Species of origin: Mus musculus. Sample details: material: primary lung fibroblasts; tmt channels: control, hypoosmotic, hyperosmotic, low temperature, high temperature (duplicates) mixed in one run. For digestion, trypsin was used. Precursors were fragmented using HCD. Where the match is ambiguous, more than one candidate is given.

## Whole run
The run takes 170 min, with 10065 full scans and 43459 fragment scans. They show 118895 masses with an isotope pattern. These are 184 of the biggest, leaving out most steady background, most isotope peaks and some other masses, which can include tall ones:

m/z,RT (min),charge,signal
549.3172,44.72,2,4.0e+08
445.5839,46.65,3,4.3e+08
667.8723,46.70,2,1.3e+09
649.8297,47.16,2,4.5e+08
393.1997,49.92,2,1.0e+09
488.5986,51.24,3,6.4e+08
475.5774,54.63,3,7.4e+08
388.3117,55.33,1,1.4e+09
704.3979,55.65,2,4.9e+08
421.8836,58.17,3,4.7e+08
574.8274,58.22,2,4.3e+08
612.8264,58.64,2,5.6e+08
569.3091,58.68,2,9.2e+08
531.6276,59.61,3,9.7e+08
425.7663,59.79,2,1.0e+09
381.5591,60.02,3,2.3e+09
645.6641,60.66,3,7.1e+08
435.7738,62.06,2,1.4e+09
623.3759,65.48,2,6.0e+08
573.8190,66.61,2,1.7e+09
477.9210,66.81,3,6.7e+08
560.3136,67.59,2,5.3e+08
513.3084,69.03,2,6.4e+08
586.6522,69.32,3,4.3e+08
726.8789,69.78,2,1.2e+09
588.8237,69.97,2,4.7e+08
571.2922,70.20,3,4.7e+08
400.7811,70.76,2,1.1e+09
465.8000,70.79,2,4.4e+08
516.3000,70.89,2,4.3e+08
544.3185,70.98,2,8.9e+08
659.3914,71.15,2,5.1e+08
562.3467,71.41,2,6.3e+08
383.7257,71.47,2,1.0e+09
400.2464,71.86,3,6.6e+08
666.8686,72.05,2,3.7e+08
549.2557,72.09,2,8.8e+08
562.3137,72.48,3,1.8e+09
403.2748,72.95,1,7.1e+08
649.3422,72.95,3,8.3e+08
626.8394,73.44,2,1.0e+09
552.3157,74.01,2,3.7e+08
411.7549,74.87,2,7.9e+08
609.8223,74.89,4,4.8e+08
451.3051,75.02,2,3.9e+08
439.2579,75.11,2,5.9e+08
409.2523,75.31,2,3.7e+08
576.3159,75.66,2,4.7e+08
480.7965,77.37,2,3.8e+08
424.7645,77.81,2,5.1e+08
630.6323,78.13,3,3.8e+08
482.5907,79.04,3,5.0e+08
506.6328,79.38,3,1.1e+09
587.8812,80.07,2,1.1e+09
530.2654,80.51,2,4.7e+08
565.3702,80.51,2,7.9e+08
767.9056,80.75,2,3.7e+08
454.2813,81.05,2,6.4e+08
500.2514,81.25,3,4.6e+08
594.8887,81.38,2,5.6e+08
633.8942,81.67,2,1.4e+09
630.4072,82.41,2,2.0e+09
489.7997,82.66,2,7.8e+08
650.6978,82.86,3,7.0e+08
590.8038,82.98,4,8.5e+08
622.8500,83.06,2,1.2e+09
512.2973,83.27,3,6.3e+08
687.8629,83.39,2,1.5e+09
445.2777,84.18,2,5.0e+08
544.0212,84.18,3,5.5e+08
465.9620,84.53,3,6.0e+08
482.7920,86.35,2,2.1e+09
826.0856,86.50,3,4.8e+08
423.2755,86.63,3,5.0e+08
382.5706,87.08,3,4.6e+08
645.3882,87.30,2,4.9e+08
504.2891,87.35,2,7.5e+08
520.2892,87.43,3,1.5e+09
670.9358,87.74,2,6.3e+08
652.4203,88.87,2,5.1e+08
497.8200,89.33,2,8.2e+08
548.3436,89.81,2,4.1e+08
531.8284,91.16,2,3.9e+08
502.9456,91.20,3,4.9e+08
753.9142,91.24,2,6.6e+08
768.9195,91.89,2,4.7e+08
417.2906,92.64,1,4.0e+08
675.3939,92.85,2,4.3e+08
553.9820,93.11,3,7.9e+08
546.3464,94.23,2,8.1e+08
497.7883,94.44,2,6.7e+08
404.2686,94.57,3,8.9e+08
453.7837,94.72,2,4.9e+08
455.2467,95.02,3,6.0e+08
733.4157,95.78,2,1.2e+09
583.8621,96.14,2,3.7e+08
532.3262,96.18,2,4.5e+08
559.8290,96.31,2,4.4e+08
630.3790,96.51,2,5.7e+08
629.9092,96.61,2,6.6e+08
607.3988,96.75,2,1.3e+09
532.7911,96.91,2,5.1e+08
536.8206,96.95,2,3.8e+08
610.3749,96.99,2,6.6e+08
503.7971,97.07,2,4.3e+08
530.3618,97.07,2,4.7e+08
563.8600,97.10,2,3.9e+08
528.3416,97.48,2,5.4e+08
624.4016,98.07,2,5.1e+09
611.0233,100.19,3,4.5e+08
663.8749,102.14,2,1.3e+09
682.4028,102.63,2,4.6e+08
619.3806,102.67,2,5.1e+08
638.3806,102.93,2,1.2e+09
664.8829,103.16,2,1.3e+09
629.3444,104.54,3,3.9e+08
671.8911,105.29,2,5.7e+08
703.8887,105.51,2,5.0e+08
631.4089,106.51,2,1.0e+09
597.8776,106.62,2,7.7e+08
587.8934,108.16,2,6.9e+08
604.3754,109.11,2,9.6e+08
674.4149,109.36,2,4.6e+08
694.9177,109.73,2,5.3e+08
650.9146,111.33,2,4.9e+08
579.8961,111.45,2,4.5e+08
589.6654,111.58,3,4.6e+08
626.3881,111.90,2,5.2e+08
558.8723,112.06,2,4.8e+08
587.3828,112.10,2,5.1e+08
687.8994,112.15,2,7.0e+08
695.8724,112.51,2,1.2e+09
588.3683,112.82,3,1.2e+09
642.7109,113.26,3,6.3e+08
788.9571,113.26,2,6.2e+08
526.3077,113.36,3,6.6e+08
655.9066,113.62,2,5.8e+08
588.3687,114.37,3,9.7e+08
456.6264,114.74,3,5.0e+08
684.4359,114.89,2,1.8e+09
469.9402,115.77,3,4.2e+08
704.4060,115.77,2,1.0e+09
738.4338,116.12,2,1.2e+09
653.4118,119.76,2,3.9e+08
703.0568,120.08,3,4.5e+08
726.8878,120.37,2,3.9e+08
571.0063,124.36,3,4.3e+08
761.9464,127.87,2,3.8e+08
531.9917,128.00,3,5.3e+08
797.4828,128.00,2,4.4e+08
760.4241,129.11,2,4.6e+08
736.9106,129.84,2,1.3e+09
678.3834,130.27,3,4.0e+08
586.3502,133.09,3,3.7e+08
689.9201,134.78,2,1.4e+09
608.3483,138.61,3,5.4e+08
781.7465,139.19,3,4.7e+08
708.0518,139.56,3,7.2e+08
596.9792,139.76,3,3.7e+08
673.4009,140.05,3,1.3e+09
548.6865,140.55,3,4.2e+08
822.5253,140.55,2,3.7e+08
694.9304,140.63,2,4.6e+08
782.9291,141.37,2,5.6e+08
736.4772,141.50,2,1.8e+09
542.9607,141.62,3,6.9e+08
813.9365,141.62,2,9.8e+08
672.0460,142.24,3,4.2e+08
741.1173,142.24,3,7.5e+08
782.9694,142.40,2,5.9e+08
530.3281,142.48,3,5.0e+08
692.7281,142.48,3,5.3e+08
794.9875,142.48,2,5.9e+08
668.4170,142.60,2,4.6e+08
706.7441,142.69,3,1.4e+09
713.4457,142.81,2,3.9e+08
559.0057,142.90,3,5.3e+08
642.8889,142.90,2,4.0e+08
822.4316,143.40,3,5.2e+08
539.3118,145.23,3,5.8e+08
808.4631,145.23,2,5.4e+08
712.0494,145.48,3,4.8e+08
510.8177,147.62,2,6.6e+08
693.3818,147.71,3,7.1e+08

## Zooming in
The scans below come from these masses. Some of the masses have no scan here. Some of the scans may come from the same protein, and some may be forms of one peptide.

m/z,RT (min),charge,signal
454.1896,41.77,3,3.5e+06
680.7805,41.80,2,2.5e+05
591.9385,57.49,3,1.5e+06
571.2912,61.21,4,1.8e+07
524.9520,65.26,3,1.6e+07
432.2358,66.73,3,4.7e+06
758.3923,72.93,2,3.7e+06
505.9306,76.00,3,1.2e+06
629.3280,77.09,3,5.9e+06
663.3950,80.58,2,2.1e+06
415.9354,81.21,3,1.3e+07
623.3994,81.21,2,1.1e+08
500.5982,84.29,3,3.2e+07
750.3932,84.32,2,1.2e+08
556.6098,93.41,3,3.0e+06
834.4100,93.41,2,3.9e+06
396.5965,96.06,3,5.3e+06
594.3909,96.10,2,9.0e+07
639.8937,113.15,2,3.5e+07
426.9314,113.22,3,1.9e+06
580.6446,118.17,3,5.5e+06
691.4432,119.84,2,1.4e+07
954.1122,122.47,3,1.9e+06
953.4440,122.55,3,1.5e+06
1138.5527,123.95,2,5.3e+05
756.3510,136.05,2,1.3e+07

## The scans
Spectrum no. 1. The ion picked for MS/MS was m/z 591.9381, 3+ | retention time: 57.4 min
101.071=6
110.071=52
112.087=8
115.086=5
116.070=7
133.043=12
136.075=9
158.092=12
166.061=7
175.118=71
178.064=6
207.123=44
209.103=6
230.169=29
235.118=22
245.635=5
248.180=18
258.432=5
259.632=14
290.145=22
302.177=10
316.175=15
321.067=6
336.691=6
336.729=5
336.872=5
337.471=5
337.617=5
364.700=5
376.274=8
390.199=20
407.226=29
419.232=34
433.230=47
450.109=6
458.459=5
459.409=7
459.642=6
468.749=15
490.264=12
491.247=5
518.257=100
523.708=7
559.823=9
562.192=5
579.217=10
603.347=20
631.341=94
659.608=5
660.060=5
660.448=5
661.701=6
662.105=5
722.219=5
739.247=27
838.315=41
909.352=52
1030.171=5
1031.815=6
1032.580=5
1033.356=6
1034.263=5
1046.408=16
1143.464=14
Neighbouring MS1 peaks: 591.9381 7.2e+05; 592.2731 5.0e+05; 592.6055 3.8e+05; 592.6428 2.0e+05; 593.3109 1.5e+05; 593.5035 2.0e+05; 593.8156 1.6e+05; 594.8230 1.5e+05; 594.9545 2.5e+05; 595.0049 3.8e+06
Best match: (tmt)-C(cam)QLPHAVC(cam)C(cam)EDR, 0.99
From: Progranulin (Grn, P28798)
Assigned peaks: Q immonium (101.071), H immonium (110.071), R-NH3 immonium (112.087), C(cam) immonium (133.043), y1-NH3 (158.092), y1 (175.118), int. PH-CO (207.123), int. HA (209.103), whole tag (230.169), int. PH (235.118), y2 (290.145), int. C(cam)C(cam) (321.067), b1 (390.199), b5++ (433.230), int. C(cam)C(cam)E (450.109), b6++ (468.749), a2 (490.264), b2 (518.257), y8++ (523.708), y4-NH3 (562.192), y4 (579.217), a3 (603.347), b3 (631.341), y5-NH3 (722.219), y5 (739.247), y6 (838.315), y7 (909.352), y8 (1046.408), y9 (1143.464)

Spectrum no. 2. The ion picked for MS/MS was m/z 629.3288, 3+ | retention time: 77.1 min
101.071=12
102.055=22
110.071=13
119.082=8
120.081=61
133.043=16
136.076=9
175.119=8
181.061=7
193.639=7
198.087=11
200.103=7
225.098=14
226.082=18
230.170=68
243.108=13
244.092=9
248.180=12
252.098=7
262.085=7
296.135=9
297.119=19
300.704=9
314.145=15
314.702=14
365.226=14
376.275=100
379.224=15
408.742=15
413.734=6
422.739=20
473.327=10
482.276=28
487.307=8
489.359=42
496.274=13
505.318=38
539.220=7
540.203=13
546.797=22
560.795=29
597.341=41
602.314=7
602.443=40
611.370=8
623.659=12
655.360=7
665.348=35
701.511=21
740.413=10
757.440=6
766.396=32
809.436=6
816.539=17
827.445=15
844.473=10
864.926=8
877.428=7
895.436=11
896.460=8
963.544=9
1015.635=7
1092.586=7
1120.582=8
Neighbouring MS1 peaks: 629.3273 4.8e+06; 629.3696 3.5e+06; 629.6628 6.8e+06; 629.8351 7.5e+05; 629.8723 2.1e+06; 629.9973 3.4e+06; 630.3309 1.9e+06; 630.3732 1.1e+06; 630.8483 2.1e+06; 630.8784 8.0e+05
Best match: (tmt)-RIEESFETC(cam)EK(tmt), 0.99
From: Tyrosine-protein kinase Fer (Fer, P70451)
Assigned peaks: E immonium (102.055), F immonium (120.081), C(cam) immonium (133.043), b1++ (193.639), whole tag (230.170), int. TC(cam) (262.085), b3++ (314.702), y1 (376.275), b4++ (379.224), b5-H2O++ (413.734), b5++ (422.739), y2-H2O (487.307), b6++ (496.274), y2 (505.318), b7++ (560.795), b8-H2O++ (602.314), b3-NH3 (611.370), prec-NH3+++ (623.659), y3 (665.348), b4-NH3 (740.413), b4 (757.440), y4 (766.396), b5-NH3 (827.445), b5 (844.473), y5-H2O (877.428), y5 (895.436), a7 (1092.586), b7 (1120.582)

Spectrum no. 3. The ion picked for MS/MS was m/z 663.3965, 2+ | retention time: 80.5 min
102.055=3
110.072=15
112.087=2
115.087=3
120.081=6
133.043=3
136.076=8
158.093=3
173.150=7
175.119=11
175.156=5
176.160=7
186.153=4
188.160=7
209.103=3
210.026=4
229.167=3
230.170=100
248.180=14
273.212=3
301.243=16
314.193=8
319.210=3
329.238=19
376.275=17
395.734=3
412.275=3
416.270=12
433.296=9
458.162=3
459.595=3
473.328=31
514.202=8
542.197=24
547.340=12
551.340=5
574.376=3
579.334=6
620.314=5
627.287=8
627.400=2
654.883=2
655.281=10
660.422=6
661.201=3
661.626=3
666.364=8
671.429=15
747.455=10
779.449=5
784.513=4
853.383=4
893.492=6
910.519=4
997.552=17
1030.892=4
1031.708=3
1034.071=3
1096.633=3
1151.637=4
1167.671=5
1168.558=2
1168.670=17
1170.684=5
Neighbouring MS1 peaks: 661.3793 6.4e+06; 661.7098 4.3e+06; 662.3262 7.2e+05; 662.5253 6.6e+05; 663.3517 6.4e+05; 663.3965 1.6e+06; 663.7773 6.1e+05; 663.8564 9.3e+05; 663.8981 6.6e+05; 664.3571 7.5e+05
Best match: (tmt)-VSYSLNGK(tmt), 0.99
From: Neuropilin-2 (Nrp2, O35375)
Assigned peaks: Y immonium (136.076), whole tag (230.170), a1 (301.243), b1 (329.238), y1 (376.275), b2 (416.270), y2 (433.296), y3 (547.340), a3 (551.340), b3 (579.334), prec-NH3++ (654.883), y4 (660.422), b4 (666.364), y5 (747.455), b5 (779.449), b6 (893.492), y6 (910.519), y7 (997.552)

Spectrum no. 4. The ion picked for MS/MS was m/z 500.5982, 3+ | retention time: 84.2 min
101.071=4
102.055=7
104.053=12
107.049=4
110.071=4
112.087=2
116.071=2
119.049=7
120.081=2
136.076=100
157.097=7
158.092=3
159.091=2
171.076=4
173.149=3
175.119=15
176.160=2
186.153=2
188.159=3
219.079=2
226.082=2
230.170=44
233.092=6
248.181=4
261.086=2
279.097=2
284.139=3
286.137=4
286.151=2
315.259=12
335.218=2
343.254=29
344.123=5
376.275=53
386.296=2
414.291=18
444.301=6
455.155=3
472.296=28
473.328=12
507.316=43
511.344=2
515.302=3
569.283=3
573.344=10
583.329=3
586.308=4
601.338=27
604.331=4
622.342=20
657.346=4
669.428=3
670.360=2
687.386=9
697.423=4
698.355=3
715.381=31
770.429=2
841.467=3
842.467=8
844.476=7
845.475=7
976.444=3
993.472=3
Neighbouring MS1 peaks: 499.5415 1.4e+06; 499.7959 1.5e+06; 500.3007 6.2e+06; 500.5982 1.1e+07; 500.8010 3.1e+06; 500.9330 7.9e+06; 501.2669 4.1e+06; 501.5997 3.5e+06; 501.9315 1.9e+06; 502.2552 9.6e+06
Best match: (tmt)-LEENYDMK(tmt), 0.99
From: NK13 (Serpinb6b, O08804)
Assigned peaks: E immonium (102.055), M immonium (104.053), Y immonium (136.076), whole tag (230.170), int. YD (279.097), a1 (315.259), b1 (343.254), y1 (376.275), a2 (444.301), b2 (472.296), y2 (507.316), a3 (573.344), b3-H2O (583.329), b3 (601.338), y3-H2O (604.331), y3 (622.342), a4 (687.386), b4-NH3 (698.355), b4 (715.381), b6-NH3 (976.444), b6 (993.472)

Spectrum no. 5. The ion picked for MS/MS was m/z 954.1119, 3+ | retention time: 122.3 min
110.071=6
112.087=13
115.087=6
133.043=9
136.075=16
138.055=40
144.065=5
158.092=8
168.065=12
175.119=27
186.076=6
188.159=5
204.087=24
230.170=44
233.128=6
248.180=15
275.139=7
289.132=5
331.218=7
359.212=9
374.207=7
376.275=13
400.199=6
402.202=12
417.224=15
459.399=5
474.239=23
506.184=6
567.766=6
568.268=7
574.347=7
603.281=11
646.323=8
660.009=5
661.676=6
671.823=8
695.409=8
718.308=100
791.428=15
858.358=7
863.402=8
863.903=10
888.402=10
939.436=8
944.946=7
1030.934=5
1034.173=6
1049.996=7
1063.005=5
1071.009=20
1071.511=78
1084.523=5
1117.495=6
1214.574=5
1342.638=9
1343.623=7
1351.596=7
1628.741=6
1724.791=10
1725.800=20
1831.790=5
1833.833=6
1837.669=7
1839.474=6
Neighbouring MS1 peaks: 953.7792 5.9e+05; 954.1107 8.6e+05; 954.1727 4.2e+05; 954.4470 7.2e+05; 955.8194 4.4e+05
Best match: (tmt)-EDEDPYRPPTSEELLTAYGC(cam)MR isolated at M+2, 0.90
From: Large subunit GTPase 1 homolog (Lsg1, Q3UM18)
Assigned peaks: R-NH3 immonium (112.087), C(cam) immonium (133.043), Y immonium (136.075), y1-NH3 (158.092), y1 (175.119), whole tag (230.170), y2-NH3 (289.132), a1 (331.218), b1 (359.212), int. PYR (417.224), b2 (474.239), y4-NH3 (506.184), b7++ (567.766), b7++ isotope (568.268), b3 (603.281), b4 (718.308), y7 (858.358), y18++ (1071.009), y18++ isotope (1071.511), y9 (1084.523), b7-NH3 (1117.495), y15 (1724.791), y15 isotope (1725.800)

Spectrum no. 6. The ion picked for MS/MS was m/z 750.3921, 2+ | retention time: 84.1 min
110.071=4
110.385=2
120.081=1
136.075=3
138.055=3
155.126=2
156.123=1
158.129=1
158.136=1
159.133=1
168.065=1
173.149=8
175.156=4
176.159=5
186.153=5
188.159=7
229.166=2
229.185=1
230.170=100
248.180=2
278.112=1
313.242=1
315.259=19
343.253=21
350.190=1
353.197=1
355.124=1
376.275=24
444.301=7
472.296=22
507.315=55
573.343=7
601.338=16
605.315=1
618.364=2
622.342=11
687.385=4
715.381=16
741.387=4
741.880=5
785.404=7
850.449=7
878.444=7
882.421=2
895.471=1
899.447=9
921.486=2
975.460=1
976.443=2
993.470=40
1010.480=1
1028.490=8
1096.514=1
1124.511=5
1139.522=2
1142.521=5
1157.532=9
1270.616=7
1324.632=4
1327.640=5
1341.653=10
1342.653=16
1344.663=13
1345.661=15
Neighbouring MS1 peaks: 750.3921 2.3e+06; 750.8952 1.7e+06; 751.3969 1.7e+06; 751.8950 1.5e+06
Same neutral mass as scan 4, in a different charge state and at about the same time. The peaks in common include scan 4's b1, b2, b3, b4, b6, y1, y2 and y3.
Best match: (tmt)-LEENYDMK(tmt), 0.99
From: NK13 (Serpinb6b, O08804)
Assigned peaks: Y immonium (136.075), whole tag (230.170), int. NY (278.112), a1 (315.259), b1 (343.253), y1 (376.275), a2 (444.301), b2 (472.296), y2 (507.315), a3 (573.343), b3 (601.338), y3-NH3 (605.315), y3 (622.342), a4 (687.385), b4 (715.381), prec-H2O++ (741.387), prec-NH3++ (741.880), y4 (785.404), a5 (850.449), b5 (878.444), y5-NH3 (882.421), y5 (899.447), b6-H2O (975.460), b6-NH3 (976.443), b6 (993.470), y6-H2O (1010.480), y6 (1028.490), a7 (1096.514), b7 (1124.511), y7-H2O (1139.522), y7 (1157.532)

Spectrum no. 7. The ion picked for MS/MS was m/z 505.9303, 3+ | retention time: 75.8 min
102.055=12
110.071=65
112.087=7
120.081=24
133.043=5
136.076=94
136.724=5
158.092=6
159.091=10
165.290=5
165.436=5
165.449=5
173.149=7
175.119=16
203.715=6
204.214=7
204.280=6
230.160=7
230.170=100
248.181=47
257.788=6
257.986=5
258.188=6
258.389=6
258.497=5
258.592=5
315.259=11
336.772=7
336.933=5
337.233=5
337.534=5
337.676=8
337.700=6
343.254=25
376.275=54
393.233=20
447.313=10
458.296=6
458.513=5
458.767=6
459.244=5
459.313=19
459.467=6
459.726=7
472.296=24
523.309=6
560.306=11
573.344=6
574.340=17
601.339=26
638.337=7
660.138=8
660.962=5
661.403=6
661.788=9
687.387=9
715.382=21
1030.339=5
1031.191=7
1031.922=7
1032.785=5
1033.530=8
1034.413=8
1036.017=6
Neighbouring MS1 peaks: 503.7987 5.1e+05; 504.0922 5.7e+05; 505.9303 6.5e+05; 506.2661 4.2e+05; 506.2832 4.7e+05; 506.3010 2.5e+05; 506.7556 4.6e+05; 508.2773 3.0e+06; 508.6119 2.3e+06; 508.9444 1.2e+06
Compared with scan 4, this peptide measures about 16.00 Da heavier. Shared peaks include that scan's b1, b2, b3, b4 and y1. Shifted by that mass: that scan's y2 to 523.309, y3 to 638.337.
Best match: (tmt)-LEENYDM(ox)K(tmt), 0.99
From: NK13 (Serpinb6b, O08804)
Assigned peaks: E immonium (102.055), Y immonium (136.076), whole tag (230.170), a1 (315.259), b1 (343.254), y1 (376.275), y2-CH4SO (459.313), b2 (472.296), y2 (523.309), a3 (573.344), y3-CH4SO (574.340), b3 (601.339), y3 (638.337), a4 (687.387), b4 (715.382)

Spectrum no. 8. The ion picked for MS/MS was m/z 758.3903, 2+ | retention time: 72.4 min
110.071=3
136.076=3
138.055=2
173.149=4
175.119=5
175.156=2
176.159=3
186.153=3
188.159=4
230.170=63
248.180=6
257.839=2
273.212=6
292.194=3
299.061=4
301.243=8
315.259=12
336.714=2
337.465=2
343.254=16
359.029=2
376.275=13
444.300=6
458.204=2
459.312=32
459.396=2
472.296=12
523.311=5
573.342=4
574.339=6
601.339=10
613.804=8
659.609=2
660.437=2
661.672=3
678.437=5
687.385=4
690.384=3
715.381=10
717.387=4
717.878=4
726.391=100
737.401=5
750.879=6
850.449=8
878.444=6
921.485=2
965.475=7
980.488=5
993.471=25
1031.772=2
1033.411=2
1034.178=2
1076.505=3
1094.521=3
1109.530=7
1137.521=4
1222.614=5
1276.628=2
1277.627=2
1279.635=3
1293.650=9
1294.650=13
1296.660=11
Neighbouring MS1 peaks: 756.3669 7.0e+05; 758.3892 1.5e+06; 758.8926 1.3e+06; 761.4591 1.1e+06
The same neutral mass as scan 7, at another charge, but 3 min earlier. The peaks in common include that scan's b1, b2, b3, b4, y1 and y2.
Best match: (tmt)-LEENYDM(ox)K(tmt), 0.99
From: NK13 (Serpinb6b, O08804)
Assigned peaks: Y immonium (136.076), whole tag (230.170), a1 (315.259), b1 (343.254), y1 (376.275), a2 (444.300), y2-CH4SO (459.312), b2 (472.296), y2 (523.311), a3 (573.342), y3-CH4SO (574.339), b3 (601.339), a4 (687.385), b4 (715.381), prec-CH4SO++ (726.391), y4-CH4SO (737.401), a5 (850.449), b5 (878.444), a6 (965.475), y6-CH4SO (980.488), b6 (993.471), b7-CH4SO (1076.505), y7-CH4SO (1109.530)

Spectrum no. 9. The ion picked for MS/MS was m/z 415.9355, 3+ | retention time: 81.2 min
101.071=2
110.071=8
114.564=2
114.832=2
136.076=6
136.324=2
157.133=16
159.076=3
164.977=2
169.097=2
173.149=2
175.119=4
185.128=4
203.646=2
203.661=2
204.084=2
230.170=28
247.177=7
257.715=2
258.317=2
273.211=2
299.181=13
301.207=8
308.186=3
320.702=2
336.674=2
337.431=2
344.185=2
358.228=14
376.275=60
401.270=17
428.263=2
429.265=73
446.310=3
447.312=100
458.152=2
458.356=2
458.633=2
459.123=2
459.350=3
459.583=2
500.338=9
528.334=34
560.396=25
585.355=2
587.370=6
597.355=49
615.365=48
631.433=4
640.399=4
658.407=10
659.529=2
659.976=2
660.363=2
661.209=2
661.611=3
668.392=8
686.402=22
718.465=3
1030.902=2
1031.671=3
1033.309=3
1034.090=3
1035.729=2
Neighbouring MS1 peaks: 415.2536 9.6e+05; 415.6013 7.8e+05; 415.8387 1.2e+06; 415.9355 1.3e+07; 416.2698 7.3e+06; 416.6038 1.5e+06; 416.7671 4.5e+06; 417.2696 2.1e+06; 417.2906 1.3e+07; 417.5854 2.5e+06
Best match: (tmt)-AGAVSALAK(tmt), 0.99
From: Coatomer subunit gamma-1 (Copg1, Q9QZE5)
Assigned peaks: int. AL-CO (157.133), int. SA (159.076), int. AL (185.128), whole tag (230.170), a1 (273.211), b1 (301.207), b2 (358.228), y1 (376.275), a3 (401.270), b3 (429.265), y2 (447.312), a4 (500.338), b4 (528.334), y3 (560.396), a5 (587.370), b5-H2O (597.355), b5 (615.365), y4 (631.433), a6 (658.407), b6-H2O (668.392), b6 (686.402), y5 (718.465)

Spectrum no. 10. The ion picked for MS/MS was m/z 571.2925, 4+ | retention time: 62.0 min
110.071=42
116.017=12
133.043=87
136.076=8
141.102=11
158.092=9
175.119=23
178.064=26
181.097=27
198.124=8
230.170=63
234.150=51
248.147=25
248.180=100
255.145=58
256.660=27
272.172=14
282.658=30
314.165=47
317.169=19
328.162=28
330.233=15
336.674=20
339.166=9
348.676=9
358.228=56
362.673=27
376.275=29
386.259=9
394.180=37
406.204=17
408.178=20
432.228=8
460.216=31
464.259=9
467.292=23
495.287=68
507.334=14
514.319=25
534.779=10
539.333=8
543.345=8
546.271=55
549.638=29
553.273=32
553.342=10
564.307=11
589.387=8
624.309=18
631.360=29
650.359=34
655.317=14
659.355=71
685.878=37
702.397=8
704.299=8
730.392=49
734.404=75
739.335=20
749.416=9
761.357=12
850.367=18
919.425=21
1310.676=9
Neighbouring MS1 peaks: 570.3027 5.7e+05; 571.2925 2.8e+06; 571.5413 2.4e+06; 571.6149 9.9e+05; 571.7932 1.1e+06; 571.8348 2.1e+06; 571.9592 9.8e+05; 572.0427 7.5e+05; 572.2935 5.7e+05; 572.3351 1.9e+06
Best match: none found

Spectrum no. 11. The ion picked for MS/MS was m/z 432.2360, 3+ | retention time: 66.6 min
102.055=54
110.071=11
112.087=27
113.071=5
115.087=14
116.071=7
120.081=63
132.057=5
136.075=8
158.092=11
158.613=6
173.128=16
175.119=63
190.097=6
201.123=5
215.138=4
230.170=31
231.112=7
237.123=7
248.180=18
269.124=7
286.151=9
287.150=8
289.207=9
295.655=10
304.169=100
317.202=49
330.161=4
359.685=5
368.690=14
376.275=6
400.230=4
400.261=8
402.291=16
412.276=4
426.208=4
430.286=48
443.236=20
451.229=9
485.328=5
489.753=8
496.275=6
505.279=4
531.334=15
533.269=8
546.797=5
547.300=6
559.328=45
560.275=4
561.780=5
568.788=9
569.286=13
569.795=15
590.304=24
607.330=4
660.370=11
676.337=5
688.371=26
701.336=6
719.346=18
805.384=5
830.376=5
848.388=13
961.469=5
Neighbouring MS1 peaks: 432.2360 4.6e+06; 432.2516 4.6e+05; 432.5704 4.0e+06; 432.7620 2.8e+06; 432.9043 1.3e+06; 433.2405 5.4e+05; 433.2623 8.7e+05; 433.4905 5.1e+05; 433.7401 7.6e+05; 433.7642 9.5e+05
Best match: (tmt)-SLEEFRER, 0.99
From: Proline-serine-threonine phosphatase-interacting protein 1 (Pstpip1, P97814)
Assigned peaks: E immonium (102.055), R-NH3 immonium (112.087), F immonium (120.081), y1-NH3 (158.092), y1 (175.119), whole tag (230.170), y2-H2O (286.151), a1 (289.207), y4-NH3++ (295.655), y4++ (304.169), b1 (317.202), y5-H2O++ (359.685), y5++ (368.690), a2 (402.291), b2-H2O (412.276), b2 (430.286), y3-NH3 (443.236), y7++ (489.753), b6++ (496.275), a3 (531.334), b3 (559.328), y4-NH3 (590.304), y4 (607.330), b4 (688.371), y5-NH3 (719.346), y6-NH3 (848.388), y7-NH3 (961.469)

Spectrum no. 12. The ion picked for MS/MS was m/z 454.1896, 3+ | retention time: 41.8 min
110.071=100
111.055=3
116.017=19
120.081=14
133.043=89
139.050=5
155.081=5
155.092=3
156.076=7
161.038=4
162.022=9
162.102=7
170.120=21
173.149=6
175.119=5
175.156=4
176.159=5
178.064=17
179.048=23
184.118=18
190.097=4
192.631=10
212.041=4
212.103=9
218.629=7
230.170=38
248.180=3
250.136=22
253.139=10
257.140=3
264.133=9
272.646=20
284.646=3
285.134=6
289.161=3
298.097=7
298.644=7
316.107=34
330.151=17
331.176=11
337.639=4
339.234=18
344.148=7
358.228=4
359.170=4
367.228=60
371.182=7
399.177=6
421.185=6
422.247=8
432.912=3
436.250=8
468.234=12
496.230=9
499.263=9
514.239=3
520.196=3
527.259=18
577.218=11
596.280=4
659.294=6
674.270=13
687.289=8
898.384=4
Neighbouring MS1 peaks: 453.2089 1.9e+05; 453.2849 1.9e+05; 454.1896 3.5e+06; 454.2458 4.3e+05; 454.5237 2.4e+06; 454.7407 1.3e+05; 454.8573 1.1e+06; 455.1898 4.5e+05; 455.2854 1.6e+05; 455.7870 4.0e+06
Best match: (tmt)-HC(cam)C(cam)PGGFHC(cam), 0.99
From: Progranulin (Grn, P28798)
Assigned peaks: H immonium (110.071), F immonium (120.081), C(cam) immonium (133.043), int. PG (155.081), y1-H2O (161.038), y1 (179.048), b1++ (184.118), int. PGG (212.103), whole tag (230.170), int. FH-CO (257.140), b2++ (264.133), int. FH (285.134), y2-H2O (298.097), y2 (316.107), y6++ (337.639), a1 (339.234), b3++ (344.148), int. PGGF (359.170), b1 (367.228), int. GGFH (399.177), b5++ (421.185), int. PGGFH (496.230), a2 (499.263), y4 (520.196), b2 (527.259), y5 (577.218), a3 (659.294), y6 (674.270), b3 (687.289), b6 (898.384)

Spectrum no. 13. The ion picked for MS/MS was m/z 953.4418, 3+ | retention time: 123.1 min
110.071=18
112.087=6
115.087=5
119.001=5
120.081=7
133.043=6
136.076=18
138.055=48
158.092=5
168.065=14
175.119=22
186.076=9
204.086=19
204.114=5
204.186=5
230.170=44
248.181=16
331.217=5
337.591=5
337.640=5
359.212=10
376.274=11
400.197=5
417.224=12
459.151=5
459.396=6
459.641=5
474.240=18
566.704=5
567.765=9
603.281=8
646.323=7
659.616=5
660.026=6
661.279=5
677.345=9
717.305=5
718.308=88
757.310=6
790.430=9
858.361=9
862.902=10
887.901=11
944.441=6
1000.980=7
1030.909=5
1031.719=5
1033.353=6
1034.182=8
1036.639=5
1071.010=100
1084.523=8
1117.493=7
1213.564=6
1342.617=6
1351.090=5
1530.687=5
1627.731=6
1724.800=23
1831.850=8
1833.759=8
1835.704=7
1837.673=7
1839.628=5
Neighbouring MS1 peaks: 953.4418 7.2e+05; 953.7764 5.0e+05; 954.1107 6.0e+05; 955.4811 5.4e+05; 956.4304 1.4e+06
Best match: (tmt)-EDEDPYRPPTSEELLTAYGC(cam)MR, 0.99
From: Large subunit GTPase 1 homolog (Lsg1, Q3UM18)
Assigned peaks: R-NH3 immonium (112.087), C(cam) immonium (133.043), Y immonium (136.076), y1-NH3 (158.092), y1 (175.119), whole tag (230.170), a1 (331.217), b1 (359.212), int. PYR (417.224), b2 (474.240), b7++ (567.765), b3 (603.281), b4 (718.308), y6 (757.310), y7 (858.361), y15++ (862.902), b13++ (887.901), b14++ (944.441), b15++ (1000.980), y18++ (1071.010), y9 (1084.523), b7-NH3 (1117.493), y10 (1213.564), y11 (1342.617), y13 (1530.687), y14 (1627.731), y15 (1724.800)

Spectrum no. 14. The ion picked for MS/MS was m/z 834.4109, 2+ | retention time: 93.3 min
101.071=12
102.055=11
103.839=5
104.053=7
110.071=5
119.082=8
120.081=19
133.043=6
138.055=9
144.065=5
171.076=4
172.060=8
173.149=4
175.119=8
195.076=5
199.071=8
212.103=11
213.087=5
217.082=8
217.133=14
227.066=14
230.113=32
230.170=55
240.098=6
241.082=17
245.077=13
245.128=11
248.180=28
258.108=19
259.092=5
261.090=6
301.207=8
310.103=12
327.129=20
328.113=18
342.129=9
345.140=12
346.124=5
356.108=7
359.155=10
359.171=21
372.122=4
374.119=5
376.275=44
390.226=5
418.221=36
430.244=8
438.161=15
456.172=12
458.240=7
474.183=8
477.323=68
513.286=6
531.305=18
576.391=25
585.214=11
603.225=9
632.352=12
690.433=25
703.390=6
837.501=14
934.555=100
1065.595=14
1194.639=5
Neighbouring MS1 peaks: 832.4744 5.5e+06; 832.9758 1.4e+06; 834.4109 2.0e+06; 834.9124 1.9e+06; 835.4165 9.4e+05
Best match: EDTQEMPFNVTK(tmt), 0.99
From: NK13 (Serpinb6b, O08804)
Assigned peaks: Q immonium (101.071), a1 (102.055), M immonium (104.053), F immonium (120.081), int. TQ-H2O (212.103), a2 (217.082), int. PF-CO (217.133), b2-H2O (227.066), int. TQ (230.113), whole tag (230.170), int. QE-H2O (240.098), b2 (245.077), int. PF (245.128), int. QE (258.108), int. EM (261.090), int. DTQ-H2O (327.129), b3-H2O (328.113), int. DTQ (345.140), b3 (346.124), int. TQE (359.155), int. PFN (359.171), y1 (376.275), b4-H2O (456.172), int. PFNV (458.240), b4 (474.183), y2 (477.323), y3 (576.391), b5-H2O (585.214), b5 (603.225), y4 (690.433), y5 (837.501), y6 (934.555), y7 (1065.595), y8 (1194.639)

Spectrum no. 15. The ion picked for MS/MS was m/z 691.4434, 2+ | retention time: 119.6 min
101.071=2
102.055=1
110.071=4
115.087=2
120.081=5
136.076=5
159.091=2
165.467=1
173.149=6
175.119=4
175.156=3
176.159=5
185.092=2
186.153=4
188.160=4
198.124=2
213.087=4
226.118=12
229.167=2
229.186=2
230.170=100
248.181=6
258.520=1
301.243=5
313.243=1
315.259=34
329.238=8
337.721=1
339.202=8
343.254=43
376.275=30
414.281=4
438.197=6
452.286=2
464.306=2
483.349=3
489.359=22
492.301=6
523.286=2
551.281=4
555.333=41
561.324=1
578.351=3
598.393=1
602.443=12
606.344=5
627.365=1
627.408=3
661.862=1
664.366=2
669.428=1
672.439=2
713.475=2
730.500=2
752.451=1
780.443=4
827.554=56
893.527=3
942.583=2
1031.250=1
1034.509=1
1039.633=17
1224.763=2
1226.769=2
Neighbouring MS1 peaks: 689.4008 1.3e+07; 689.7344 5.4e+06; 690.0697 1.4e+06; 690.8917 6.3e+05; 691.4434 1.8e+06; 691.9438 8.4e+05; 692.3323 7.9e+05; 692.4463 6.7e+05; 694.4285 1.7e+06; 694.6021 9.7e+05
Best match: (tmt)-LPDPQILK(tmt), 0.99
From: Progranulin (Grn, P28798)
Assigned peaks: Q immonium (101.071), int. PD-CO (185.092), int. PQ-CO (198.124), int. PD (213.087), int. PQ (226.118), whole tag (230.170), a1 (315.259), int. PQI (339.202), b1 (343.254), y1 (376.275), y5++ (414.281), int. PDPQ (438.197), int. PQIL (452.286), y2 (489.359), int. PDPQI (551.281), b3 (555.333), y3 (602.443), int. PDPQIL (664.366), y4-NH3 (713.475), y4 (730.500), a5 (752.451), b5 (780.443), y5 (827.554), b6 (893.527), y6 (942.583), y7 (1039.633)

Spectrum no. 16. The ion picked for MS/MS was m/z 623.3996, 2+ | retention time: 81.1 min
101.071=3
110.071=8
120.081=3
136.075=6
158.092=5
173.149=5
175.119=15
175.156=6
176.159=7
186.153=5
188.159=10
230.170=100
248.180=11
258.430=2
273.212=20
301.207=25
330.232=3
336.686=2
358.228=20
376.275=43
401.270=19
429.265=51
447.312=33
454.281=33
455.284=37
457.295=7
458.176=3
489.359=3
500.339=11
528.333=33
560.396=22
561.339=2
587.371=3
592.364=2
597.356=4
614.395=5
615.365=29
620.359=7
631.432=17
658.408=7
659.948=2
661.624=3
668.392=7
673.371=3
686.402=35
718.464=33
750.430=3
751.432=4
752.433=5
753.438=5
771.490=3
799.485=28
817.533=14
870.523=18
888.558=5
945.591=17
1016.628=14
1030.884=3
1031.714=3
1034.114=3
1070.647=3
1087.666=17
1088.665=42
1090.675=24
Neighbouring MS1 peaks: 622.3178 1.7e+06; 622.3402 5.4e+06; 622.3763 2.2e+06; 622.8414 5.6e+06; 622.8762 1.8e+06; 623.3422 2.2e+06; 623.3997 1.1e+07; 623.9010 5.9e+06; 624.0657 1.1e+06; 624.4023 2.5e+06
Same neutral mass as scan 9, in a different charge state and at about the same time. Shared peaks include scan 9's b4, b5, b6, y1, y2, y3, y4 and y5.
Best match: (tmt)-AGAVSALAK(tmt), 0.99
From: Coatomer subunit gamma-1 (Copg1, Q9QZE5)
Assigned peaks: whole tag (230.170), a1 (273.212), b1 (301.207), a2 (330.232), b2 (358.228), y1 (376.275), a3 (401.270), b3 (429.265), y2 (447.312), a4 (500.339), b4 (528.333), y3 (560.396), a5 (587.371), b5-H2O (597.356), prec-H2O++ (614.395), b5 (615.365), y4 (631.432), a6 (658.408), b6-H2O (668.392), b6 (686.402), y5 (718.464), a7 (771.490), b7 (799.485), y6 (817.533), b8 (870.523), y8 (945.591)

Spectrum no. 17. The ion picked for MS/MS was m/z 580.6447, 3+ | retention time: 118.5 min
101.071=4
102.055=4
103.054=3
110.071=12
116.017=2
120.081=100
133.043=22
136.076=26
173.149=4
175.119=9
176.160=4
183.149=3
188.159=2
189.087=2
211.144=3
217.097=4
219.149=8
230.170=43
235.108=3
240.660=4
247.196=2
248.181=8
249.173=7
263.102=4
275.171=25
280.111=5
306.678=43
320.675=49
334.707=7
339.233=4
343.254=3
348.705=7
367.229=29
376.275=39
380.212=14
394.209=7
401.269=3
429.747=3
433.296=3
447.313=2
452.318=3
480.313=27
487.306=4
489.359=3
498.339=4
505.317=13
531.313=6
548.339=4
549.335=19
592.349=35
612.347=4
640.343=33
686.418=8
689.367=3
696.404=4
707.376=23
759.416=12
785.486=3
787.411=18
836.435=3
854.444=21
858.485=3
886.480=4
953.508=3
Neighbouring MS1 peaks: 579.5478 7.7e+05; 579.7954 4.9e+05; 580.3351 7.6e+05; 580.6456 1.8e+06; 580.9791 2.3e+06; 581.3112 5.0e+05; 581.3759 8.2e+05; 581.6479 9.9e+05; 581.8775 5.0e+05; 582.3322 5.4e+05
Best match: (tmt)-HLC(cam)FVFDSEK(tmt), 0.99
From: PTB domain-containing engulfment adapter protein 1 (Gulp1, Q8K2A1)
Assigned peaks: E immonium (102.055), H immonium (110.071), F immonium (120.081), C(cam) immonium (133.043), whole tag (230.170), int. FD-CO (235.108), b2++ (240.660), int. FD (263.102), b3++ (320.675), a1 (339.233), b1 (367.229), y1 (376.275), b4++ (394.209), a2 (452.318), b2 (480.313), y2-H2O (487.306), y2 (505.317), y3 (592.349), a3 (612.347), b3 (640.343), y4-H2O (689.367), y4 (707.376), a4 (759.416), b4 (787.411), y5-H2O (836.435), y5 (854.444), a5 (858.485), b5 (886.480), y6 (953.508)

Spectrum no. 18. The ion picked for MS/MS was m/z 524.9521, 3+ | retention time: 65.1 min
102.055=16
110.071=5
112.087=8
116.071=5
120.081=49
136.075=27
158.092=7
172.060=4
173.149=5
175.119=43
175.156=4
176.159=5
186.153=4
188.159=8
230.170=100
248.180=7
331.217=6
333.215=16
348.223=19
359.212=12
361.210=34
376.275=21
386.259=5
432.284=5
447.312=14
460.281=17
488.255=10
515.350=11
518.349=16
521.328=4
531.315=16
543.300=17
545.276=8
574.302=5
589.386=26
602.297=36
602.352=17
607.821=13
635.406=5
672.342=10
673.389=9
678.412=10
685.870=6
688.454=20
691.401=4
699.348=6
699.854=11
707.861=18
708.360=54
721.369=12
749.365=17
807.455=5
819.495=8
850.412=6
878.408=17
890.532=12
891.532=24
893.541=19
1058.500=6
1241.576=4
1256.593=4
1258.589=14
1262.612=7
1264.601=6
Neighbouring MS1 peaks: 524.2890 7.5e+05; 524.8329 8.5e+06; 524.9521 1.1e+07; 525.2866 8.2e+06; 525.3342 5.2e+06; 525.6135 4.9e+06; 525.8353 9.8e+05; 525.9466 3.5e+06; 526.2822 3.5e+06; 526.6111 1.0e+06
Best match: (tmt)-EEGGFEYK(tmt)R, 0.99
From: Coatomer subunit gamma-1 (Copg1, Q9QZE5)
Assigned peaks: E immonium (102.055), R-NH3 immonium (112.087), F immonium (120.081), Y immonium (136.075), y1-NH3 (158.092), y1 (175.119), whole tag (230.170), a1 (331.217), y3++ (348.223), b1 (359.212), b2 (488.255), y2-NH3 (515.350), y7++ (543.300), b3 (545.276), a4 (574.302), b4 (602.297), y8++ (607.821), y3-NH3 (678.412), a5 (721.369), b5 (749.365), y4-NH3 (807.455), a6 (850.412), b6 (878.408)

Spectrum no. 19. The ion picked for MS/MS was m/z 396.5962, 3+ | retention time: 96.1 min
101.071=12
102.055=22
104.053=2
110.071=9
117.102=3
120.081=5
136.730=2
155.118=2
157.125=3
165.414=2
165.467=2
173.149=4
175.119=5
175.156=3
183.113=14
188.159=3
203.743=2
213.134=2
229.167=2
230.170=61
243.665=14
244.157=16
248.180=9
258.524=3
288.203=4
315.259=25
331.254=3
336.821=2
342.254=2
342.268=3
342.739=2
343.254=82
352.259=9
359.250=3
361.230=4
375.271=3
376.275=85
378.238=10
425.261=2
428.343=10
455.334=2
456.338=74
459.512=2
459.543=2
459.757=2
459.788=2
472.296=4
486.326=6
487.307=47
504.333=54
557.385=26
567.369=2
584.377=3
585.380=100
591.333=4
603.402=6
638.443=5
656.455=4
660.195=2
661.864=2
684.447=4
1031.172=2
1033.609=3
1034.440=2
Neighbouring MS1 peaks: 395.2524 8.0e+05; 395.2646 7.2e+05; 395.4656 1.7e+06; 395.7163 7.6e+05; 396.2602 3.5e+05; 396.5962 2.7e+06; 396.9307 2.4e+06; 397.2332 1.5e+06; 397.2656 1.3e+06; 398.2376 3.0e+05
Best match: (tmt)-LELVAGK(tmt), 0.90
From: CDGSH iron-sulfur domain-containing protein 3, mitochondrial (Cisd3, B1AR13)
Assigned peaks: E immonium (102.055), whole tag (230.170), y3-NH3++ (244.157), a1 (315.259), b1 (343.254), y1-NH3 (359.250), y1 (376.275), b2 (472.296), y3-H2O (486.326), y3-NH3 (487.307), y3 (504.333), a3 (557.385), b3-H2O (567.369), b3 (585.380), y4 (603.402), a4 (656.455), b4 (684.447)

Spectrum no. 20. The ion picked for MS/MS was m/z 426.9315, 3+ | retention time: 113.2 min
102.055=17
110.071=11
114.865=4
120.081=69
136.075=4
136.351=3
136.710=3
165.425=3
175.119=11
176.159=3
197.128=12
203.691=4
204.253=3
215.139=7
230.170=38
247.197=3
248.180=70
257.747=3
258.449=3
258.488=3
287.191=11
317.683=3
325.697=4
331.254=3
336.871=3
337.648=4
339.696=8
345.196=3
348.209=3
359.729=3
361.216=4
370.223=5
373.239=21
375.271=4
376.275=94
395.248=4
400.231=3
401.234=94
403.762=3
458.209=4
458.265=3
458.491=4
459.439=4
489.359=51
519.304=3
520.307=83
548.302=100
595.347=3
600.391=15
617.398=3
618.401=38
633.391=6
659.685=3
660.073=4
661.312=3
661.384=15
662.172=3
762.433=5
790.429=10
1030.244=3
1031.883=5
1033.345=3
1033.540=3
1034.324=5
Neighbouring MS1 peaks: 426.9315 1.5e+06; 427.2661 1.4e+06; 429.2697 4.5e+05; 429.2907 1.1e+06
Best match: (tmt)-GNFLEIK(tmt), 0.98
From: Chromodomain-helicase-DNA-binding protein 4 (Chd4, Q6PDQ2)
Assigned peaks: E immonium (102.055), F immonium (120.081), whole tag (230.170), b1 (287.191), a2 (373.239), y1 (376.275), b2 (401.234), y2 (489.359), a3 (520.307), b3 (548.302), y3-H2O (600.391), y3 (618.401), a4 (633.391), b4 (661.384), a5 (762.433), b5 (790.429)

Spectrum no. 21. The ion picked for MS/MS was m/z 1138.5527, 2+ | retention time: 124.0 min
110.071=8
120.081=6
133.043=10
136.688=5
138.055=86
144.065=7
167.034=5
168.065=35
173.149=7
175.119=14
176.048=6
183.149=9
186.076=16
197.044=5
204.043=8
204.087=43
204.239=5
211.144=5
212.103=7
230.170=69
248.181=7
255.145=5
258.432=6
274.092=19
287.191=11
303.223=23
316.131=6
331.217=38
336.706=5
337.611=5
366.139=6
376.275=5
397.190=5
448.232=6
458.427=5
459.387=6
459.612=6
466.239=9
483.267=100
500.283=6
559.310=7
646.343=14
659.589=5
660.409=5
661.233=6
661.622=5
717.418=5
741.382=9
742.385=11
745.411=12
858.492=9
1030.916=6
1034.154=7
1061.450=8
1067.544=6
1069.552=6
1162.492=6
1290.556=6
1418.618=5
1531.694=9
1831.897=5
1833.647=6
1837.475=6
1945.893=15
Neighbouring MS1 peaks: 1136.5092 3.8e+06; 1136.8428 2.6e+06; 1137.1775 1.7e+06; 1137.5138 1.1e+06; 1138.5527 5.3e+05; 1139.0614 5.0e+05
Best match: (tmt)-TPMSVLQQTGGSMMDGPGPR, 0.99
From: Serine/arginine repetitive matrix protein 2 (Srrm2, Q8BTI8)
Assigned peaks: y1 (175.119), int. GPG (212.103), whole tag (230.170), y2-NH3 (255.145), a1 (303.223), int. PMS (316.131), b1 (331.217), y5-NH3 (466.239), y5 (483.267), b3 (559.310), b4 (646.343), a5 (717.418), b5 (745.411), b6 (858.492), y11 (1061.450), y12 (1162.492), y13 (1290.556), y14 (1418.618), y15 (1531.694), y19 (1945.893)

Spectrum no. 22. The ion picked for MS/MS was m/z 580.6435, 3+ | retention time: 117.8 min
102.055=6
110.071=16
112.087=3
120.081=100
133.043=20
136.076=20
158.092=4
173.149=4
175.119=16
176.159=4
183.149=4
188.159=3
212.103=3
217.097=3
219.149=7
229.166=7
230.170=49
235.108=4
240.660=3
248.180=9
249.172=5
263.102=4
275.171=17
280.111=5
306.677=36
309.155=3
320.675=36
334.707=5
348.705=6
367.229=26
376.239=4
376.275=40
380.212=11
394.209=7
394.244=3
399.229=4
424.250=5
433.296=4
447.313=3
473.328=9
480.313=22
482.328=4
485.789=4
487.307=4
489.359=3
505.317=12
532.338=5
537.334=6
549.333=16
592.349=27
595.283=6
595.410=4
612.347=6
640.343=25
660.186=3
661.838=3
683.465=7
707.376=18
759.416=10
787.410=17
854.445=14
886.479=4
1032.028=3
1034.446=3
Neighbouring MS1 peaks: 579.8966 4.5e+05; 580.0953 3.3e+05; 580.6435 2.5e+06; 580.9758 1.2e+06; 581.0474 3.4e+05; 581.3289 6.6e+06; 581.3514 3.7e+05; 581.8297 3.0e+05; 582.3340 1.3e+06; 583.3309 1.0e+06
The same precursor as scan 17. Recurring here: that scan's b4, b4++, b5, y1, y2, y3, y4 and y5.
Best match: (tmt)-HLC(cam)FVFDSEK(tmt), 0.99
From: PTB domain-containing engulfment adapter protein 1 (Gulp1, Q8K2A1)
Assigned peaks: E immonium (102.055), H immonium (110.071), F immonium (120.081), C(cam) immonium (133.043), whole tag (230.170), int. FD-CO (235.108), b2++ (240.660), int. FD (263.102), b3++ (320.675), b1 (367.229), y1 (376.275), b4++ (394.209), b2 (480.313), y2-H2O (487.307), y2 (505.317), y3 (592.349), a3 (612.347), b3 (640.343), y4 (707.376), a4 (759.416), b4 (787.410), y5 (854.445), b5 (886.479)

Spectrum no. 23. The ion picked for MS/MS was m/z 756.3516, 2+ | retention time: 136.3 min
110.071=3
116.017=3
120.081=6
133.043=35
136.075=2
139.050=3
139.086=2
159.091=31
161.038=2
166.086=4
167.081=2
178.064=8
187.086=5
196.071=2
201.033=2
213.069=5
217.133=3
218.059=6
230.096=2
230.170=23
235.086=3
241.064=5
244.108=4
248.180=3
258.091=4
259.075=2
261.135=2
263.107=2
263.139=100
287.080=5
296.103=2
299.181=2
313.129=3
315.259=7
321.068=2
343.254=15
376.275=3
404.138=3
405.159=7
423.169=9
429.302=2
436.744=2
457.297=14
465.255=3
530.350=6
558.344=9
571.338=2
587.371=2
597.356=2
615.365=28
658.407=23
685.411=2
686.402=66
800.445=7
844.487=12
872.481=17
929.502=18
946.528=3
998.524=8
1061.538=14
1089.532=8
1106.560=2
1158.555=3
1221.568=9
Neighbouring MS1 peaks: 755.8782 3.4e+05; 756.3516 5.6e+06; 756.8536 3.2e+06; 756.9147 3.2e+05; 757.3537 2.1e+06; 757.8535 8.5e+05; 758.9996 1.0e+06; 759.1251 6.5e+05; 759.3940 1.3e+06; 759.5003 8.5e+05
Best match: (tmt)-LNTGAWGC(cam)C(cam)PF, 0.99
From: Progranulin (Grn, P28798)
Assigned peaks: F immonium (120.081), C(cam) immonium (133.043), W immonium (159.091), y1 (166.086), int. GC(cam) (218.059), int. C(cam)P-CO (230.096), whole tag (230.170), int. WG (244.108), int. C(cam)P (258.091), y2 (263.139), a1 (315.259), int. C(cam)C(cam) (321.068), b1 (343.254), int. WGC(cam) (404.138), y3-H2O (405.159), y3 (423.169), a2 (429.302), b2 (457.297), a3 (530.350), b3 (558.344), a4 (587.371), b4-H2O (597.356), b4 (615.365), a5 (658.407), b5 (686.402), a6 (844.487), b6 (872.481), b7 (929.502), a8 (1061.538), b8 (1089.532)

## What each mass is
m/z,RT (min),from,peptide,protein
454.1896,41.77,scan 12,(tmt)-HC(cam)C(cam)PGGFHC(cam),Grn
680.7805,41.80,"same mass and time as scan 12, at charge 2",(tmt)-HC(cam)C(cam)PGGFHC(cam),Grn
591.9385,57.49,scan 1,(tmt)-C(cam)QLPHAVC(cam)C(cam)EDR,Grn
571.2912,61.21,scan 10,unassigned,-
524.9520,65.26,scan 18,(tmt)-EEGGFEYK(tmt)R,Copg1
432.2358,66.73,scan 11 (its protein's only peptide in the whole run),(tmt)-SLEEFRER,Pstpip1 (rests on one peptide)
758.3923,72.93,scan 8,(tmt)-LEENYDM(ox)K(tmt),Serpinb6b
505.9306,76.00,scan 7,(tmt)-LEENYDM(ox)K(tmt),Serpinb6b
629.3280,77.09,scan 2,(tmt)-RIEESFETC(cam)EK(tmt),Fer
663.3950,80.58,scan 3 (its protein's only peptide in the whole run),(tmt)-VSYSLNGK(tmt),Nrp2 (rests on one peptide)
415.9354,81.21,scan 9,(tmt)-AGAVSALAK(tmt),Copg1
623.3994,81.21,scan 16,(tmt)-AGAVSALAK(tmt),Copg1
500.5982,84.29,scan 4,(tmt)-LEENYDMK(tmt),Serpinb6b
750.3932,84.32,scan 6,(tmt)-LEENYDMK(tmt),Serpinb6b
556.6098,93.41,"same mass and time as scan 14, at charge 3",EDTQEMPFNVTK(tmt),Serpinb6b
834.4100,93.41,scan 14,EDTQEMPFNVTK(tmt),Serpinb6b
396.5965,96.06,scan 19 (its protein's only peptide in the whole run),(tmt)-LELVAGK(tmt),Cisd3 (rests on one peptide)
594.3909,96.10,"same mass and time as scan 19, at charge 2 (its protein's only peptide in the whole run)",(tmt)-LELVAGK(tmt),Cisd3 (rests on one peptide)
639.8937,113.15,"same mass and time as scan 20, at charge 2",(tmt)-GNFLEIK(tmt),Chd4
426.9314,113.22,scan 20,(tmt)-GNFLEIK(tmt),Chd4
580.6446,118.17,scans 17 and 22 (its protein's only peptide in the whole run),(tmt)-HLC(cam)FVFDSEK(tmt),Gulp1 (rests on one peptide)
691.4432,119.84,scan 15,(tmt)-LPDPQILK(tmt),Grn
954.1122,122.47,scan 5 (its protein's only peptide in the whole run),(tmt)-EDEDPYRPPTSEELLTAYGC(cam)MR isolated at M+2,Lsg1 (rests on one peptide)
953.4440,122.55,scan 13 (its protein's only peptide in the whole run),(tmt)-EDEDPYRPPTSEELLTAYGC(cam)MR,Lsg1 (rests on one peptide)
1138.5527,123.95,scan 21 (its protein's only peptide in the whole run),(tmt)-TPMSVLQQTGGSMMDGPGPR,Srrm2 (rests on one peptide)
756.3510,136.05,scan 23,(tmt)-LNTGAWGC(cam)C(cam)PF,Grn

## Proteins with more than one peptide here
- Scans 1, 12, 15 and 23: 4 peptides of Progranulin (Grn, P28798). These scans cover residues 297-307, 352-359, 465-476 and 553-561 of its 589 residues.
- Scans 4, 6, 7, 8 and 14: 2 peptides of NK13 (Serpinb6b, O08804). These scans cover residues 182-193 and 278-285 of its 377 residues.
- Scans 9, 16 and 18: 2 peptides of Coatomer subunit gamma-1 (Copg1, Q9QZE5). These scans cover residues 407-415 and 489-497 of its 874 residues.